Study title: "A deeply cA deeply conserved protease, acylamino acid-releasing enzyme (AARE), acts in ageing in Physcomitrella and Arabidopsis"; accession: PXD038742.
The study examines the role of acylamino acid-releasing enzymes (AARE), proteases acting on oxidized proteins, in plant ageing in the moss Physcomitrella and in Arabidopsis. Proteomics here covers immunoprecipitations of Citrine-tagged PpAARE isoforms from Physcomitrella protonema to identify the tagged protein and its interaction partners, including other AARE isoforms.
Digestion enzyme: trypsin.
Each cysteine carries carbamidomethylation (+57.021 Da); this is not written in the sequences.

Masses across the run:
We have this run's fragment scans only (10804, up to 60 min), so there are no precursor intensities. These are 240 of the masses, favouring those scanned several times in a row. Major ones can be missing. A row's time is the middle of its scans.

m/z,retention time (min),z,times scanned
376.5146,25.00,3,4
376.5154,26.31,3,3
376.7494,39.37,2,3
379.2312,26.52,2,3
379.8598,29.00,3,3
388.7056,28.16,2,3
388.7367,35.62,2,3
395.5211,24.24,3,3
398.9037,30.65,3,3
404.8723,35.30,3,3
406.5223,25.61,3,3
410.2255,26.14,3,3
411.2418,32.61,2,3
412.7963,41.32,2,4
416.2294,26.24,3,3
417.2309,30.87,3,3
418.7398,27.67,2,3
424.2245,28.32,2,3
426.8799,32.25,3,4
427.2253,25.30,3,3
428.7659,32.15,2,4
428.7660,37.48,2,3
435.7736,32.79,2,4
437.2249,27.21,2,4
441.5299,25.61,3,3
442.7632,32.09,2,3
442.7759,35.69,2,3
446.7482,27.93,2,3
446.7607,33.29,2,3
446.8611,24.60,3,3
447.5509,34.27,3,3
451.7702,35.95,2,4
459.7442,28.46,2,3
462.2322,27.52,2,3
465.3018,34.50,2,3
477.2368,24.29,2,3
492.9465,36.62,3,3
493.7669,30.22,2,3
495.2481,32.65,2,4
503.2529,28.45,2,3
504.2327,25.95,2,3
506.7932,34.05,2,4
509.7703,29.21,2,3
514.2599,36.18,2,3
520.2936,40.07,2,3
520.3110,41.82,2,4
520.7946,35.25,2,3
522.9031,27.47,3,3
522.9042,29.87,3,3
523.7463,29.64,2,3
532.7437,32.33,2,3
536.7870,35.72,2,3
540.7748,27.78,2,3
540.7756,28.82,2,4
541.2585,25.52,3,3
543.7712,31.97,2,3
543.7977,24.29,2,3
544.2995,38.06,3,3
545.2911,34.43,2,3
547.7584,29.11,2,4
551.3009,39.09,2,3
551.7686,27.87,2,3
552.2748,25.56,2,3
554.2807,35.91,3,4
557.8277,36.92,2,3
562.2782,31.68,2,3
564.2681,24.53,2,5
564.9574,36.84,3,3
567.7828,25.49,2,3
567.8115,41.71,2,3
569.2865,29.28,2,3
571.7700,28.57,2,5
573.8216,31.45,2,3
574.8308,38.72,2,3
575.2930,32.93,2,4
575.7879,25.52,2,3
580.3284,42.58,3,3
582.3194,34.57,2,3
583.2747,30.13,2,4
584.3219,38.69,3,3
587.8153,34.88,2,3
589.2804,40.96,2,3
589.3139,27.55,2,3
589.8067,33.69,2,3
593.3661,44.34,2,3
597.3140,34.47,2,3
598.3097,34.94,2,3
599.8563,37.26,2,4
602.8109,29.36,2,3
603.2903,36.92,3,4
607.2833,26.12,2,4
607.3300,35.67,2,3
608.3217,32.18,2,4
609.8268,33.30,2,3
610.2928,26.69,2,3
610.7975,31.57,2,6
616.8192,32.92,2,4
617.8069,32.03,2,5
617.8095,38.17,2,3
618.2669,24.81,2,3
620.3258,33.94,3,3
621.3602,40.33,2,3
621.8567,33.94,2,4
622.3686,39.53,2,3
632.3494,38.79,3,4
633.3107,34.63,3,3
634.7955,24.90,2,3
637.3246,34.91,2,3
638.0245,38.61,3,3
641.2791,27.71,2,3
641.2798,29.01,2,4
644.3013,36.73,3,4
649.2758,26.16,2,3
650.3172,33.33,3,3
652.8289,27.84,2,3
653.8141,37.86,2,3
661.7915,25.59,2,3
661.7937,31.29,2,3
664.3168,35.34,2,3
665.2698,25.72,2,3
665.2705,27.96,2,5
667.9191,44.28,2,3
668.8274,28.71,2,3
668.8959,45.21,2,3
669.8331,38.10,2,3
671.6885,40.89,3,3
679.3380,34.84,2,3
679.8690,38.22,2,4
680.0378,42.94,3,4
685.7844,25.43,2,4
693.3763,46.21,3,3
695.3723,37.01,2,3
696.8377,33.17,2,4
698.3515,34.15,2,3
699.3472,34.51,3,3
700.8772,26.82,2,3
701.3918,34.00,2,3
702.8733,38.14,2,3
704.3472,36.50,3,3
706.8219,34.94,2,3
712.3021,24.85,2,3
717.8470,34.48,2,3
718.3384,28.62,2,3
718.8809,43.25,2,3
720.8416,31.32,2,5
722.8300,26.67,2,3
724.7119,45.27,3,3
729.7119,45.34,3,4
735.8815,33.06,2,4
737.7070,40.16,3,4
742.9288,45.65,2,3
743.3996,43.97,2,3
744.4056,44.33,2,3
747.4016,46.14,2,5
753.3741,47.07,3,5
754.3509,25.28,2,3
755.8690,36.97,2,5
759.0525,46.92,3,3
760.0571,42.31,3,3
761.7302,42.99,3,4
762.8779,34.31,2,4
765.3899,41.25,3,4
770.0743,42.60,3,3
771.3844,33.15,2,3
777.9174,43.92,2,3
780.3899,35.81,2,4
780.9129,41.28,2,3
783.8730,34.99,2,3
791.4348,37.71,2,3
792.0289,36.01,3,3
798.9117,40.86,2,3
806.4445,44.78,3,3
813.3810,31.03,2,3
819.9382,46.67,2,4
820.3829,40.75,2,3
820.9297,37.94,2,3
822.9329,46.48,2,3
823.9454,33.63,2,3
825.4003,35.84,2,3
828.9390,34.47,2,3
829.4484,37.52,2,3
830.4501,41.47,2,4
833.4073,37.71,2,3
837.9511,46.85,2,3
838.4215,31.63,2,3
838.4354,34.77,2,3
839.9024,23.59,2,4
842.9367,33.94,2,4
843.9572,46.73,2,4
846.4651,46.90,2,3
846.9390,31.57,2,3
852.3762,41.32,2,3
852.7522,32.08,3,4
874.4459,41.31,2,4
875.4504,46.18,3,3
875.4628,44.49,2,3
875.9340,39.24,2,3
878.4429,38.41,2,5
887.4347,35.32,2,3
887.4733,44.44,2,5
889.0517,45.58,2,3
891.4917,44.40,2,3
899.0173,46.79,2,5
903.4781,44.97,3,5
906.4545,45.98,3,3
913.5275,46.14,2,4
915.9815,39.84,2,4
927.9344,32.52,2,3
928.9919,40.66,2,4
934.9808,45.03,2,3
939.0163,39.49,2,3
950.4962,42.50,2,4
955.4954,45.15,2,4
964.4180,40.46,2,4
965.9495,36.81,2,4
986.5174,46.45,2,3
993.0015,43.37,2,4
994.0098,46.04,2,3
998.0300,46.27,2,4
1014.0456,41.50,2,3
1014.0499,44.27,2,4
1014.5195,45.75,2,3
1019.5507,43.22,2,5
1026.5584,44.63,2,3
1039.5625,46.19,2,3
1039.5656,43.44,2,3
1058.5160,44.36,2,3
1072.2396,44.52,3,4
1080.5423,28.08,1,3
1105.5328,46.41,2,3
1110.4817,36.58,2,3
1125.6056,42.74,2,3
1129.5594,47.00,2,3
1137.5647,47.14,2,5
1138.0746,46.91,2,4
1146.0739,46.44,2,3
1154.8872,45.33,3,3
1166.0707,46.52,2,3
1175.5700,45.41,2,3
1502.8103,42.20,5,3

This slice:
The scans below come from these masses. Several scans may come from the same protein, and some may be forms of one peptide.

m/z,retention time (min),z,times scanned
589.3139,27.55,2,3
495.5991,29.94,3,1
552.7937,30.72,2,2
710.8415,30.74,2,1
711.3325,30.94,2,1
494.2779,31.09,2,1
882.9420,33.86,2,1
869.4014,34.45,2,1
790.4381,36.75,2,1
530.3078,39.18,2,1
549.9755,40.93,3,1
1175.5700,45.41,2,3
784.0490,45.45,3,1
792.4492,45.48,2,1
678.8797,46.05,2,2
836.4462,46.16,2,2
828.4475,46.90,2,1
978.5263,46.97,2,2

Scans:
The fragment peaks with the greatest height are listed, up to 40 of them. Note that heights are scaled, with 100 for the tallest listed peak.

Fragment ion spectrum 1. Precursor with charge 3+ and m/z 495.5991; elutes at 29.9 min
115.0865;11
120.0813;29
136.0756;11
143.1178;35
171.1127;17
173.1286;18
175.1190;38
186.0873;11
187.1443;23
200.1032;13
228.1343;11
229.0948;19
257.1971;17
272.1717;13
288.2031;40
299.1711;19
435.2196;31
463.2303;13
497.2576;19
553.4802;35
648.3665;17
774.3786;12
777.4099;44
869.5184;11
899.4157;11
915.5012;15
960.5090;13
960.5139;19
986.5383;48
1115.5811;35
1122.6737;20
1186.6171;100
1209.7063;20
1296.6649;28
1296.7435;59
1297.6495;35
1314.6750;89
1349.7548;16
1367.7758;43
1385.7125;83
Likeliest peptide: VAQAEAAARAEELR
Match confidence: confident
Peak annotations:
ion	m/z
y1	175.1190
y2	288.2031
y8	915.5012
y9	986.5383
y10	1115.5811
y11	1186.6171
y12	1314.6750
y13	1385.7125
b2	171.1127
b3	299.1711
y12-H2O	1296.6649
y12-NH3	1297.6495
a2	143.1178
internal AQ	200.1032

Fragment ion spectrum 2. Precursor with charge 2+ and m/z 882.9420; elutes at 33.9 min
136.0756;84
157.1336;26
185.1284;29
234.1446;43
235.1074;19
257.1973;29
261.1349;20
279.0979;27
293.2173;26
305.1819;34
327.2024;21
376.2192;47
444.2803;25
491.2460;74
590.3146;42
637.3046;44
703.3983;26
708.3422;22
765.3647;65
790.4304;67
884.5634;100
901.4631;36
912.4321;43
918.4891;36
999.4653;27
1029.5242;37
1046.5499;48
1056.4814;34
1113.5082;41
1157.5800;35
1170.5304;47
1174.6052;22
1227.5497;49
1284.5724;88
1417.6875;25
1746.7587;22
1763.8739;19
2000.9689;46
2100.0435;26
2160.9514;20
Likeliest peptide: LAYDQQQQSLVDAASK
Match confidence: confident
Peak annotations:
ion	m/z
y2	234.1446
y3	305.1819
y4	376.2192
y5	491.2460
y6	590.3146
y7	703.3983
y8	790.4304
y9	918.4891
y10	1046.5499
y11	1174.6052
y13	1417.6875
b2	185.1284
y9-NH3	901.4631
y10-NH3	1029.5242
a2	157.1336
internal AY	235.1074
internal YD	279.0979
immonium Y	136.0756

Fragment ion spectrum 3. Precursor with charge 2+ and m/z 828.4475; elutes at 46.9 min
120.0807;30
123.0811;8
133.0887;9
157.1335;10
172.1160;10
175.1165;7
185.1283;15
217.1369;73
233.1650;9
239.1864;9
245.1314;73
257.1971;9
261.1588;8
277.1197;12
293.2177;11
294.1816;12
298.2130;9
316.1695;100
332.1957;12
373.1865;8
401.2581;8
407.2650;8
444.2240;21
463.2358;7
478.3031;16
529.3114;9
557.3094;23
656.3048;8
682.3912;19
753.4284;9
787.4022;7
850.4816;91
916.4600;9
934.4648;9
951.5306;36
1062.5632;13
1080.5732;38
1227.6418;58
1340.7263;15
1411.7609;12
Likeliest peptide: MLALFETPAGFALFK
Match confidence: confident
Peak annotations:
ion	m/z
y2	294.1816
y3	407.2650
y4	478.3031
y6	682.3912
y7	753.4284
y8	850.4816
y9	951.5306
y10	1080.5732
y11	1227.6418
y12	1340.7263
y13	1411.7609
b2	245.1314
b3	316.1695
y10-H2O	1062.5632
a2	217.1369
internal LA-CO	157.1335
internal LA	185.1283
internal LF-CO	233.1650
internal LF	261.1588
internal FE	277.1197
internal LAL	298.2130
internal ALF	332.1957
internal PAGF	373.1865
internal PAGFA	444.2240
internal PAGFAL	557.3094
immonium F	120.0807

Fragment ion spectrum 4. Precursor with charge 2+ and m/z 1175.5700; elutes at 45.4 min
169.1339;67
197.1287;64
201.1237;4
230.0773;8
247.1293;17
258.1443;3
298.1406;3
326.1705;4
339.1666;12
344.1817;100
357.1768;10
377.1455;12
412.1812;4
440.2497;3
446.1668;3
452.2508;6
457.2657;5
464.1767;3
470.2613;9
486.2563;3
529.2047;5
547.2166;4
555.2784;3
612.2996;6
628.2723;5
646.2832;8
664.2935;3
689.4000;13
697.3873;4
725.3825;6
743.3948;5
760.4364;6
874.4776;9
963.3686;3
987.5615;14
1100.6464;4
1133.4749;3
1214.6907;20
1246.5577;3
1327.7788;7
Likeliest peptide: NDFSTVDDSLGIDSLGSLGLPVE
Match confidence: fairly confident
Peak annotations:
ion	m/z
y2	247.1293
y3	344.1817
y4	457.2657
b2	230.0773
b3	377.1455
b4	464.1767
b6	664.2935
y3-H2O	326.1705
b4-H2O	446.1668
b5-H2O	547.2166
b6-H2O	646.2832
b9-H2O	963.3686
b11-H2O	1133.4749
b12-H2O	1246.5577
internal SLG	258.1443

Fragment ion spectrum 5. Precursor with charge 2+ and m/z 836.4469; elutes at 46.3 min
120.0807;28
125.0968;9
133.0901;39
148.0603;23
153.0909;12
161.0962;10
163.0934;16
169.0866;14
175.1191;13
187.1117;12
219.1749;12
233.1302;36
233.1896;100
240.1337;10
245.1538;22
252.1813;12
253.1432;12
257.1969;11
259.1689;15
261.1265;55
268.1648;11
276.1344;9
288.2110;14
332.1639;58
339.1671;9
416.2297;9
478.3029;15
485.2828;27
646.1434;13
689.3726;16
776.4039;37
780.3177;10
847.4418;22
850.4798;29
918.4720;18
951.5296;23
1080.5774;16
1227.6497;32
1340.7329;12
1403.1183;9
Against scan 3, the neutral mass is about 16.00 Da heavier. Shared peaks include scan 3's y4, y8, y9, y10, y11 and y12. Shifted by that mass: that scan's b2 to 261.1265, b3 to 332.1639.
Likeliest peptide: M(ox)LALFETPAGFALFK
Match confidence: confident
Peak annotations:
ion	m/z
y4	478.3029
y8	850.4798
y9	951.5296
y10	1080.5774
y11	1227.6497
y12	1340.7329
b2	261.1265
b3	332.1639
b3-CH4SO	268.1648
a2	233.1302
internal AGF	276.1344
immonium F	120.0807

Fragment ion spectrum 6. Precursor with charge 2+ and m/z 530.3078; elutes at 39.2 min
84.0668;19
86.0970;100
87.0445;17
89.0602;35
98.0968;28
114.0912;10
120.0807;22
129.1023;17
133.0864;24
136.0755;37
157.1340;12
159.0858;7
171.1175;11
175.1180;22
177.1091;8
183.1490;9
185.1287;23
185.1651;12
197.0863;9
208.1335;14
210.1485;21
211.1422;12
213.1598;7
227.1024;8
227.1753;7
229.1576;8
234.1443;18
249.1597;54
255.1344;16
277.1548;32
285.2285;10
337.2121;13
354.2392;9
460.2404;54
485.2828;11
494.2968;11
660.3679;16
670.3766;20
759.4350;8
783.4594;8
Likeliest peptide: IYIPLPESK
Match confidence: confident
Peak annotations:
ion	m/z
y2	234.1443
y4	460.2404
y6	670.3766
y7	783.4594
b2	277.1548
y1-H2O	129.1023
a2	249.1597
internal IP-CO	183.1490
internal IP	211.1422
internal PE	227.1024
immonium L/I	86.0970
immonium Y	136.0755

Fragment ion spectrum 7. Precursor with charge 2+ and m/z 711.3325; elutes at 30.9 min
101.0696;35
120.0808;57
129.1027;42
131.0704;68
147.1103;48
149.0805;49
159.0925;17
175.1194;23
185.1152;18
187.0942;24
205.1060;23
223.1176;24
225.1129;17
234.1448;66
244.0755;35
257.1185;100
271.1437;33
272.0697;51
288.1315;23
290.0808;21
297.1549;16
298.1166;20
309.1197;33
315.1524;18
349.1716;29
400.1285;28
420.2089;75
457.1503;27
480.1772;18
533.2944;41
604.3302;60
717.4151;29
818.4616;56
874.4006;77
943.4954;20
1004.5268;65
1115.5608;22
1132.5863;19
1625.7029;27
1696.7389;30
Likeliest peptide: ECQGETLAIADSK
Match confidence: confident
Peak annotations:
ion	m/z
y1	147.1103
y2	234.1448
y3	349.1716
y4	420.2089
y5	533.2944
y6	604.3302
y7	717.4151
y8	818.4616
y10	1004.5268
y11	1132.5863
b2	290.0808
y1-H2O	129.1027
y11-NH3	1115.5608
b2-H2O	272.0697
b3-H2O	400.1285
b4-H2O	457.1503
immonium Q	101.0696

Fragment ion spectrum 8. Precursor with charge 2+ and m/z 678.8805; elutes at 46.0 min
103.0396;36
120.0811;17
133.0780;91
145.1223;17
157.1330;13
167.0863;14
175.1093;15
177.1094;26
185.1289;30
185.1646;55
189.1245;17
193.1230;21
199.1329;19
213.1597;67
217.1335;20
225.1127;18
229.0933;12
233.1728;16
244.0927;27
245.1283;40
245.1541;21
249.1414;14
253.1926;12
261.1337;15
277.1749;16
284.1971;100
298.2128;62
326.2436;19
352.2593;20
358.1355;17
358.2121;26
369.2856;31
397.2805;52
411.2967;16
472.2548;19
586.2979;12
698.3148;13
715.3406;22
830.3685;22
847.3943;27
Likeliest peptide: VLALLPFLNNEN
Match confidence: fairly confident
Peak annotations:
ion	m/z
y7	847.3943
b2	213.1597
b3	284.1971
b4	397.2805
y2-H2O	244.0927
y3-H2O	358.1355
y7-NH3	830.3685
a2	185.1646
a4	369.2856
internal LAL	298.2128
internal LPF	358.2121
internal LALL	411.2967
internal PFLN	472.2548
internal PFLNN	586.2979
internal PFLNNE	715.3406
immonium F	120.0811

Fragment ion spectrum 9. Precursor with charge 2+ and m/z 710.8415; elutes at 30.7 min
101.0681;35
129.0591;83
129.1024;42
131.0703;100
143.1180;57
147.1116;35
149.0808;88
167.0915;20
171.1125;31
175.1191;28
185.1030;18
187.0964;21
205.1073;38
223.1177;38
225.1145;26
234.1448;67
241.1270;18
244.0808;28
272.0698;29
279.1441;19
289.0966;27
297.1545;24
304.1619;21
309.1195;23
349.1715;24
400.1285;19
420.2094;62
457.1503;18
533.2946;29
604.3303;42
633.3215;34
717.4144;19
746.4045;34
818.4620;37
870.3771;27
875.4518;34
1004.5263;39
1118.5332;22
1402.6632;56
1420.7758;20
Likeliest peptide: QCQGETLAIADSK
Match confidence: confident
Peak annotations:
ion	m/z
y1	147.1116
y2	234.1448
y3	349.1715
y4	420.2094
y5	533.2946
y6	604.3303
y7	717.4144
y8	818.4620
y10	1004.5263
b2	289.0966
y1-H2O	129.1024
b2-NH3	272.0698
b3-NH3	400.1285
b4-NH3	457.1503
b8-H2O	870.3771
Likely also present: AVENEELTVEER/2 at m/z 709.34, with b2 171.1125, y1 175.1191, y2 304.1619, y5 633.3215, y6 746.4045, y7 875.4518, y9 1118.5332

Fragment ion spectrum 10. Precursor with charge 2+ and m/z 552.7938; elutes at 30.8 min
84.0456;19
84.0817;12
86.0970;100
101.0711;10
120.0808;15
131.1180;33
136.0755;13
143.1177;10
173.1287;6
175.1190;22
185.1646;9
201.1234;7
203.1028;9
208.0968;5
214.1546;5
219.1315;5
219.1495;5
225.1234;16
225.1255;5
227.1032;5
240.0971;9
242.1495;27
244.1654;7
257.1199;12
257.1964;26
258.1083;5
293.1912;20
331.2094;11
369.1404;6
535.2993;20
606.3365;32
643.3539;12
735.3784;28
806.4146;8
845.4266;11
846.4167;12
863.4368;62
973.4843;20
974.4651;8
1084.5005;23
Likeliest peptide: LQQEAGFGVR
Match confidence: confident
Peak annotations:
ion	m/z
y1	175.1190
y3	331.2094
y5	535.2993
y6	606.3365
y7	735.3784
y8	863.4368
b2	242.1495
y8-H2O	845.4266
y8-NH3	846.4167
y9-H2O	973.4843
y9-NH3	974.4651
b2-NH3	225.1234
a2	214.1546
internal QE-H2O	240.0971
internal QE	258.1083
immonium E-H2O	84.0456
immonium L/I	86.0970
immonium Q	101.0711
immonium F	120.0808

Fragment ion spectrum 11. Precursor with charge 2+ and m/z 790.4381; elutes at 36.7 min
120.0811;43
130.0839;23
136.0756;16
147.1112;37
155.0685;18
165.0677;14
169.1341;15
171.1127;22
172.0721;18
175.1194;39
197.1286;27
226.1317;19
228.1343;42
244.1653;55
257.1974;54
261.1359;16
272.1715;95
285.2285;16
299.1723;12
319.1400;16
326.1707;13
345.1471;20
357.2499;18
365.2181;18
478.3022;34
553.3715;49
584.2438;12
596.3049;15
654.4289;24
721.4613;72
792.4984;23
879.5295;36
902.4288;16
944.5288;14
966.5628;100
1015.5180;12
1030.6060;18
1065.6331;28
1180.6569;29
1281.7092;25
Likeliest peptide: GLGATDVSSAPAPVLPK
Match confidence: confident
Peak annotations:
ion	m/z
y1	147.1112
y2	244.1653
y3	357.2499
y5	553.3715
y7	721.4613
y8	792.4984
y9	879.5295
y10	966.5628
y11	1065.6331
y12	1180.6569
y13	1281.7092
b2	171.1127
b3	228.1343
b4	299.1723
y1-NH3	130.0839
b7-H2O	596.3049
internal PV-CO	169.1341
internal PV	197.1286
internal PAPV	365.2181
internal PAPVL	478.3022

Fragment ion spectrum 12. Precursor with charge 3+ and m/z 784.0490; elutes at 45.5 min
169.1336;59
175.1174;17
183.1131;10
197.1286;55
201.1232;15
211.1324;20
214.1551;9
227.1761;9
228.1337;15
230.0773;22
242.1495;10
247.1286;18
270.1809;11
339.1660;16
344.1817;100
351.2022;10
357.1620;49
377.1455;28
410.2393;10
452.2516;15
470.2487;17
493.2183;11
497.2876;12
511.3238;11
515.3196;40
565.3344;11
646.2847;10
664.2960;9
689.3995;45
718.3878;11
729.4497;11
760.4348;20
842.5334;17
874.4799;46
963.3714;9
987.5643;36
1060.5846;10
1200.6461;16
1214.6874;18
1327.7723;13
The same neutral mass as scan 4, at another charge and at about the same time. Recurring here: scan 4's b2, b3, b6, y2 and y3.
Likeliest peptide: NDFSTVDDSLGIDSLGSLGLPVE
Match confidence: tentative
Peak annotations:
ion	m/z
y2	247.1286
y3	344.1817
b2	230.0773
b3	377.1455
b6	664.2960
b6-H2O	646.2847
b9-H2O	963.3714

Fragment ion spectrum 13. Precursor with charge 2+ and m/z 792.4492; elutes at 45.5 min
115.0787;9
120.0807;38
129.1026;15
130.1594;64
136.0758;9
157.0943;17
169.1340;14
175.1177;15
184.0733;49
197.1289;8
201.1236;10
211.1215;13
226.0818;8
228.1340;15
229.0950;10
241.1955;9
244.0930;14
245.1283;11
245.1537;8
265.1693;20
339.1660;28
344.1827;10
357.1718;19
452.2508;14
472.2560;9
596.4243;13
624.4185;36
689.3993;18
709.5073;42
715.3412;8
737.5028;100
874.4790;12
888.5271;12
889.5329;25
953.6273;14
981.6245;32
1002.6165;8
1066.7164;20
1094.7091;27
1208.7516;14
Likeliest peptide: ARVLALLPFLNNEN
Match confidence: fairly confident
Peak annotations:
ion	m/z
b6	624.4185
b7	737.5028
b9	981.6245
b10	1094.7091
b11	1208.7516
y2-H2O	244.0930
b2-NH3	211.1215
a6	596.4243
a7	709.5073
a9	953.6273
a10	1066.7164
internal PFLN	472.2560
internal PFLNNE	715.3412
immonium F	120.0807

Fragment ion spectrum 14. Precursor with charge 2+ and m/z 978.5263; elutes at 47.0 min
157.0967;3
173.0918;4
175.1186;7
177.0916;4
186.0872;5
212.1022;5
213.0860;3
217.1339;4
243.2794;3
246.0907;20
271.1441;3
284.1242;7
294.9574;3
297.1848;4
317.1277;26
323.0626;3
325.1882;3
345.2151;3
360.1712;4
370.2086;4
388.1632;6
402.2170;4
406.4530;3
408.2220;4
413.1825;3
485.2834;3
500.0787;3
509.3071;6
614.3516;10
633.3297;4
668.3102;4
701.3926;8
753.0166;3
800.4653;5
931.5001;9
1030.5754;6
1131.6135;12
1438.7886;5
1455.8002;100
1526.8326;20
Likeliest peptide: MNAIAPNLTVMVGELVGAR
Match confidence: confident
Peak annotations:
ion	m/z
y1	175.1186
y7	701.3926
y8	800.4653
y9	931.5001
y10	1030.5754
y11	1131.6135
y14	1455.8002
y15	1526.8326
b2	246.0907
b3	317.1277
b4-NH3	413.1825
internal VG	157.0967
internal NA	186.0872
internal PN	212.1022
internal PNL	325.1882
internal NAIA	370.2086

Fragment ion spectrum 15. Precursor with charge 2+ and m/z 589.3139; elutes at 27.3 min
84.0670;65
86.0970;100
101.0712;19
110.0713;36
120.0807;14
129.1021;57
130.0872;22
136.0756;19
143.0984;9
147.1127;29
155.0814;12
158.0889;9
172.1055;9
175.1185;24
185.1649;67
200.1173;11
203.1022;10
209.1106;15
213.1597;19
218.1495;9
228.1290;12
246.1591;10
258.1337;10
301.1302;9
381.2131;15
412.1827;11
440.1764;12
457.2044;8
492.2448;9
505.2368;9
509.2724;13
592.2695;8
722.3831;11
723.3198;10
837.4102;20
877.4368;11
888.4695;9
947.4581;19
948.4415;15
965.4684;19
Likeliest peptide: IVQDNVQYAK
Match confidence: confident
Peak annotations:
ion	m/z
y1	147.1127
y2	218.1495
y3	381.2131
y4	509.2724
y6	722.3831
y7	837.4102
y8	965.4684
b2	213.1597
y1-H2O	129.1021
y1-NH3	130.0872
y4-NH3	492.2448
y8-H2O	947.4581
y8-NH3	948.4415
a2	185.1649
internal VQDN	457.2044
internal NVQY	505.2368
immonium L/I	86.0970
immonium Q	101.0712
immonium Y	136.0756

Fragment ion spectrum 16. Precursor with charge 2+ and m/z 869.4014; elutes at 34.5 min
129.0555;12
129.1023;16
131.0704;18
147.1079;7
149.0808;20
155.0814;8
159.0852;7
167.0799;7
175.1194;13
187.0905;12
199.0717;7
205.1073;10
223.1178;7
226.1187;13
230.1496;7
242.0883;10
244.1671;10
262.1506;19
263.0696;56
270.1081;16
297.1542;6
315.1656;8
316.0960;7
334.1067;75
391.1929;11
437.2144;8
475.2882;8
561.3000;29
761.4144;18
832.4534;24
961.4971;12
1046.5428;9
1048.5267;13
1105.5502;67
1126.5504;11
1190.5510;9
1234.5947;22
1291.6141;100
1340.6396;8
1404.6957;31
Likeliest peptide: M(ox)DALGEGSEASIGIESR
Match confidence: confident
Peak annotations:
ion	m/z
y1	175.1194
y2	262.1506
y3	391.1929
y5	561.3000
y7	761.4144
y8	832.4534
y9	961.4971
y10	1048.5267
y11	1105.5502
y12	1234.5947
y13	1291.6141
y14	1404.6957
b2	263.0696
b3	334.1067
b2-CH4SO	199.0717
b3-CH4SO	270.1081
b3-H2O	316.0960

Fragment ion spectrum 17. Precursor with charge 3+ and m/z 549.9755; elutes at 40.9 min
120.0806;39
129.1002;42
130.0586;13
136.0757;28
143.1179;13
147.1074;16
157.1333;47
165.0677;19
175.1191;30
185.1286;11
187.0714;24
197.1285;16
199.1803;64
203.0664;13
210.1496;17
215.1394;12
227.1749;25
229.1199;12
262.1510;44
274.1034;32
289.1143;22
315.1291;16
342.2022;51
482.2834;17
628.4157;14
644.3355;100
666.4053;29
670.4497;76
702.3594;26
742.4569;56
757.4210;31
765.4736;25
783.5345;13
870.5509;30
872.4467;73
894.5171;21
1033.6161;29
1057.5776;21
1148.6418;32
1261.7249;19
Likeliest peptide: SGEIIDYKNINLLR
Match confidence: confident
Peak annotations:
ion	m/z
y1	175.1191
y5	628.4157
y6	742.4569
y7	870.5509
y8	1033.6161
y9	1148.6418
y10	1261.7249
b3	274.1034
internal IID	342.2022
immonium Y	136.0757
Likely also present: AISDEAYEVALGHIR/3 at m/z 548.62, with b2 185.1286, y4 482.2834, y6 666.4053, y7 765.4736, y8 894.5171, y9 1057.5776

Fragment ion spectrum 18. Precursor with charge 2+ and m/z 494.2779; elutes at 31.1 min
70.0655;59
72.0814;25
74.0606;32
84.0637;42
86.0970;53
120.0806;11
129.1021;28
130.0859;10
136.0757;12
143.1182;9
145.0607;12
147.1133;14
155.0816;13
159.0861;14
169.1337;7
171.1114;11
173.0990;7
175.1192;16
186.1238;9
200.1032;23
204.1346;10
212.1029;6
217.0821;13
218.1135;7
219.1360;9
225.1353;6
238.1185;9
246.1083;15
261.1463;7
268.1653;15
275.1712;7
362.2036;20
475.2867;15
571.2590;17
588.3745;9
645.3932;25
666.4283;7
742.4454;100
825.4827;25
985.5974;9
Likeliest peptide: SGTPGLLSAGK
Match confidence: confident
Peak annotations:
ion	m/z
y1	147.1133
y2	204.1346
y3	275.1712
y4	362.2036
y5	475.2867
y6	588.3745
y7	645.3932
y8	742.4454
b2	145.0607
b3	246.1083
y1-H2O	129.1021
y1-NH3	130.0859
y2-H2O	186.1238
y9-H2O	825.4827
a3	218.1135
internal GL-CO	143.1182
internal PG	155.0816
internal GL	171.1114
internal PGL	268.1653
immonium P	70.0655
immonium T	74.0606
immonium L/I	86.0970

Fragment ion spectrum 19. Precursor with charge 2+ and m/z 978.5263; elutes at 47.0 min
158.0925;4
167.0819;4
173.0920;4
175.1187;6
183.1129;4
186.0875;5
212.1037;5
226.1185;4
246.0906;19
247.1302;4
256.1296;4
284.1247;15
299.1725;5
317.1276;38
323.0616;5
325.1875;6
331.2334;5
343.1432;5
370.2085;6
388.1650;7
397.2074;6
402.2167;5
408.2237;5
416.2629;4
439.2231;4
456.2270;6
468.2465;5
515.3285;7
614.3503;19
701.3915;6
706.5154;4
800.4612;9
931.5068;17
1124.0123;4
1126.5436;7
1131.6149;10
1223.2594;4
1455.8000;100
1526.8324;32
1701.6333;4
The same precursor as scan 14 and at about the same time. The peaks in common include scan 14's b3, y1, y7, y8, y9, y11, y14 and y15.
Likeliest peptide: MNAIAPNLTVMVGELVGAR
Match confidence: confident
Peak annotations:
ion	m/z
y1	175.1187
y5	515.3285
y7	701.3915
y8	800.4612
y9	931.5068
y11	1131.6149
y14	1455.8000
y15	1526.8324
b2	246.0906
b3	317.1276
y1-NH3	158.0925
internal NA	186.0875
internal PN	212.1037
internal NAI	299.1725
internal PNL	325.1875
internal NAIA	370.2085

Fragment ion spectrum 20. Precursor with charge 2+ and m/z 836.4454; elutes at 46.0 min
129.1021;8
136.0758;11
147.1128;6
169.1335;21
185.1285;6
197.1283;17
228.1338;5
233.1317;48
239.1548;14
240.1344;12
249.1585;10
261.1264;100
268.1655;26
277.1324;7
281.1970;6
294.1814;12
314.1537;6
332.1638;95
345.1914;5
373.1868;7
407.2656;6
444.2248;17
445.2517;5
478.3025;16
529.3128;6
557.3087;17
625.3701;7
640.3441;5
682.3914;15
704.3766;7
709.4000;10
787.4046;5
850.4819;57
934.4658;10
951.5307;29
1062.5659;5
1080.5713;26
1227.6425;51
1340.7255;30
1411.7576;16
Same precursor as scan 5 and at about the same time. Recurring here: that scan's b2, b3, y4, y8, y9, y10, y11 and y12.
Likeliest peptide: M(ox)LALFETPAGFALFK
Match confidence: confident
Peak annotations:
ion	m/z
y1	147.1128
y2	294.1814
y3	407.2656
y4	478.3025
y5	625.3701
y6	682.3914
y8	850.4819
y9	951.5307
y10	1080.5713
y11	1227.6425
y12	1340.7255
y13	1411.7576
b2	261.1264
b3	332.1638
b4	445.2517
y1-H2O	129.1021
y10-H2O	1062.5659
b2-CH4SO	197.1283
b3-CH4SO	268.1655
b3-H2O	314.1537
a2	233.1317
internal LA	185.1285
internal PAGF	373.1868
internal PAGFA	444.2248
internal PAGFAL	557.3087

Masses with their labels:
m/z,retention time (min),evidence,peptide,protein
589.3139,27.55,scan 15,IVQDNVQYAK,Nop domain-containing protein (A0A2K1JUQ8)
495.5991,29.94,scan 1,VAQAEAAARAEELR,S1 motif domain-containing protein (A0A2K1K004)
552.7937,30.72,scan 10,LQQEAGFGVR,S1 motif domain-containing protein (A0A2K1K004)
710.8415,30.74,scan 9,QCQGETLAIADSK,a variant or close relative of Nop domain-containing protein (A0A2K1JUQ8)
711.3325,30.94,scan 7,ECQGETLAIADSK,Nop domain-containing protein (A0A2K1JUQ8)
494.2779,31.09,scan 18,SGTPGLLSAGK,a variant or close relative of Nop domain-containing protein (A0A2K1JUQ8)
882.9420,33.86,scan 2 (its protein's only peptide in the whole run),LAYDQQQQSLVDAASK,AIR9-like A9 domain-containing protein (A0A2K1IE07) (rests on one peptide)
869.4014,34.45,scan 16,M(ox)DALGEGSEASIGIESR,Nop domain-containing protein (A0A2K1JUQ8)
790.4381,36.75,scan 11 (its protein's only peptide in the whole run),GLGATDVSSAPAPVLPK,PHOTA1 (rests on one peptide)
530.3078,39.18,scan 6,IYIPLPESK,Vesicle-fusing ATPase (A9SGM2)
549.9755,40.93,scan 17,SGEIIDYKNINLLR,rps18
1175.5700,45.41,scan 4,NDFSTVDDSLGIDSLGSLGLPVE,S1 motif domain-containing protein (A0A2K1K004)
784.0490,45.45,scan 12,NDFSTVDDSLGIDSLGSLGLPVE (uncertain),"S1 motif domain-containing protein (A0A2K1K004), if the peptide is right"
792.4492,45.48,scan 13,ARVLALLPFLNNEN,rps18
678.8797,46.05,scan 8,VLALLPFLNNEN,rps18
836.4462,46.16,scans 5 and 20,M(ox)LALFETPAGFALFK,Nop domain-containing protein (A0A2K1JUQ8)
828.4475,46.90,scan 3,MLALFETPAGFALFK,Nop domain-containing protein (A0A2K1JUQ8)
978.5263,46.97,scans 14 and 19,MNAIAPNLTVMVGELVGAR,Nop domain-containing protein (A0A2K1JUQ8)

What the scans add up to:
- Scans 1, 4 and 10: 3 peptides of S1 motif domain-containing protein (LOC112287674, A0A2K1K004, Physcomitrium patens). These scans cover residues 368-414 of its 414 residues. Scan 12 may belong here too.
- Scans 3, 5, 7, 9, 14, 15, 16, 18, 19 and 20: 7 peptides of Nop domain-containing protein (LOC112288739, A0A2K1JUQ8, Physcomitrium patens) or of its close relatives.
- Scans 8, 13 and 17: 3 peptides of Small ribosomal subunit protein bS18c (rps18, Q6YXM4, Physcomitrium patens). These scans cover residues 21-34 and 66-79 of its 79 residues.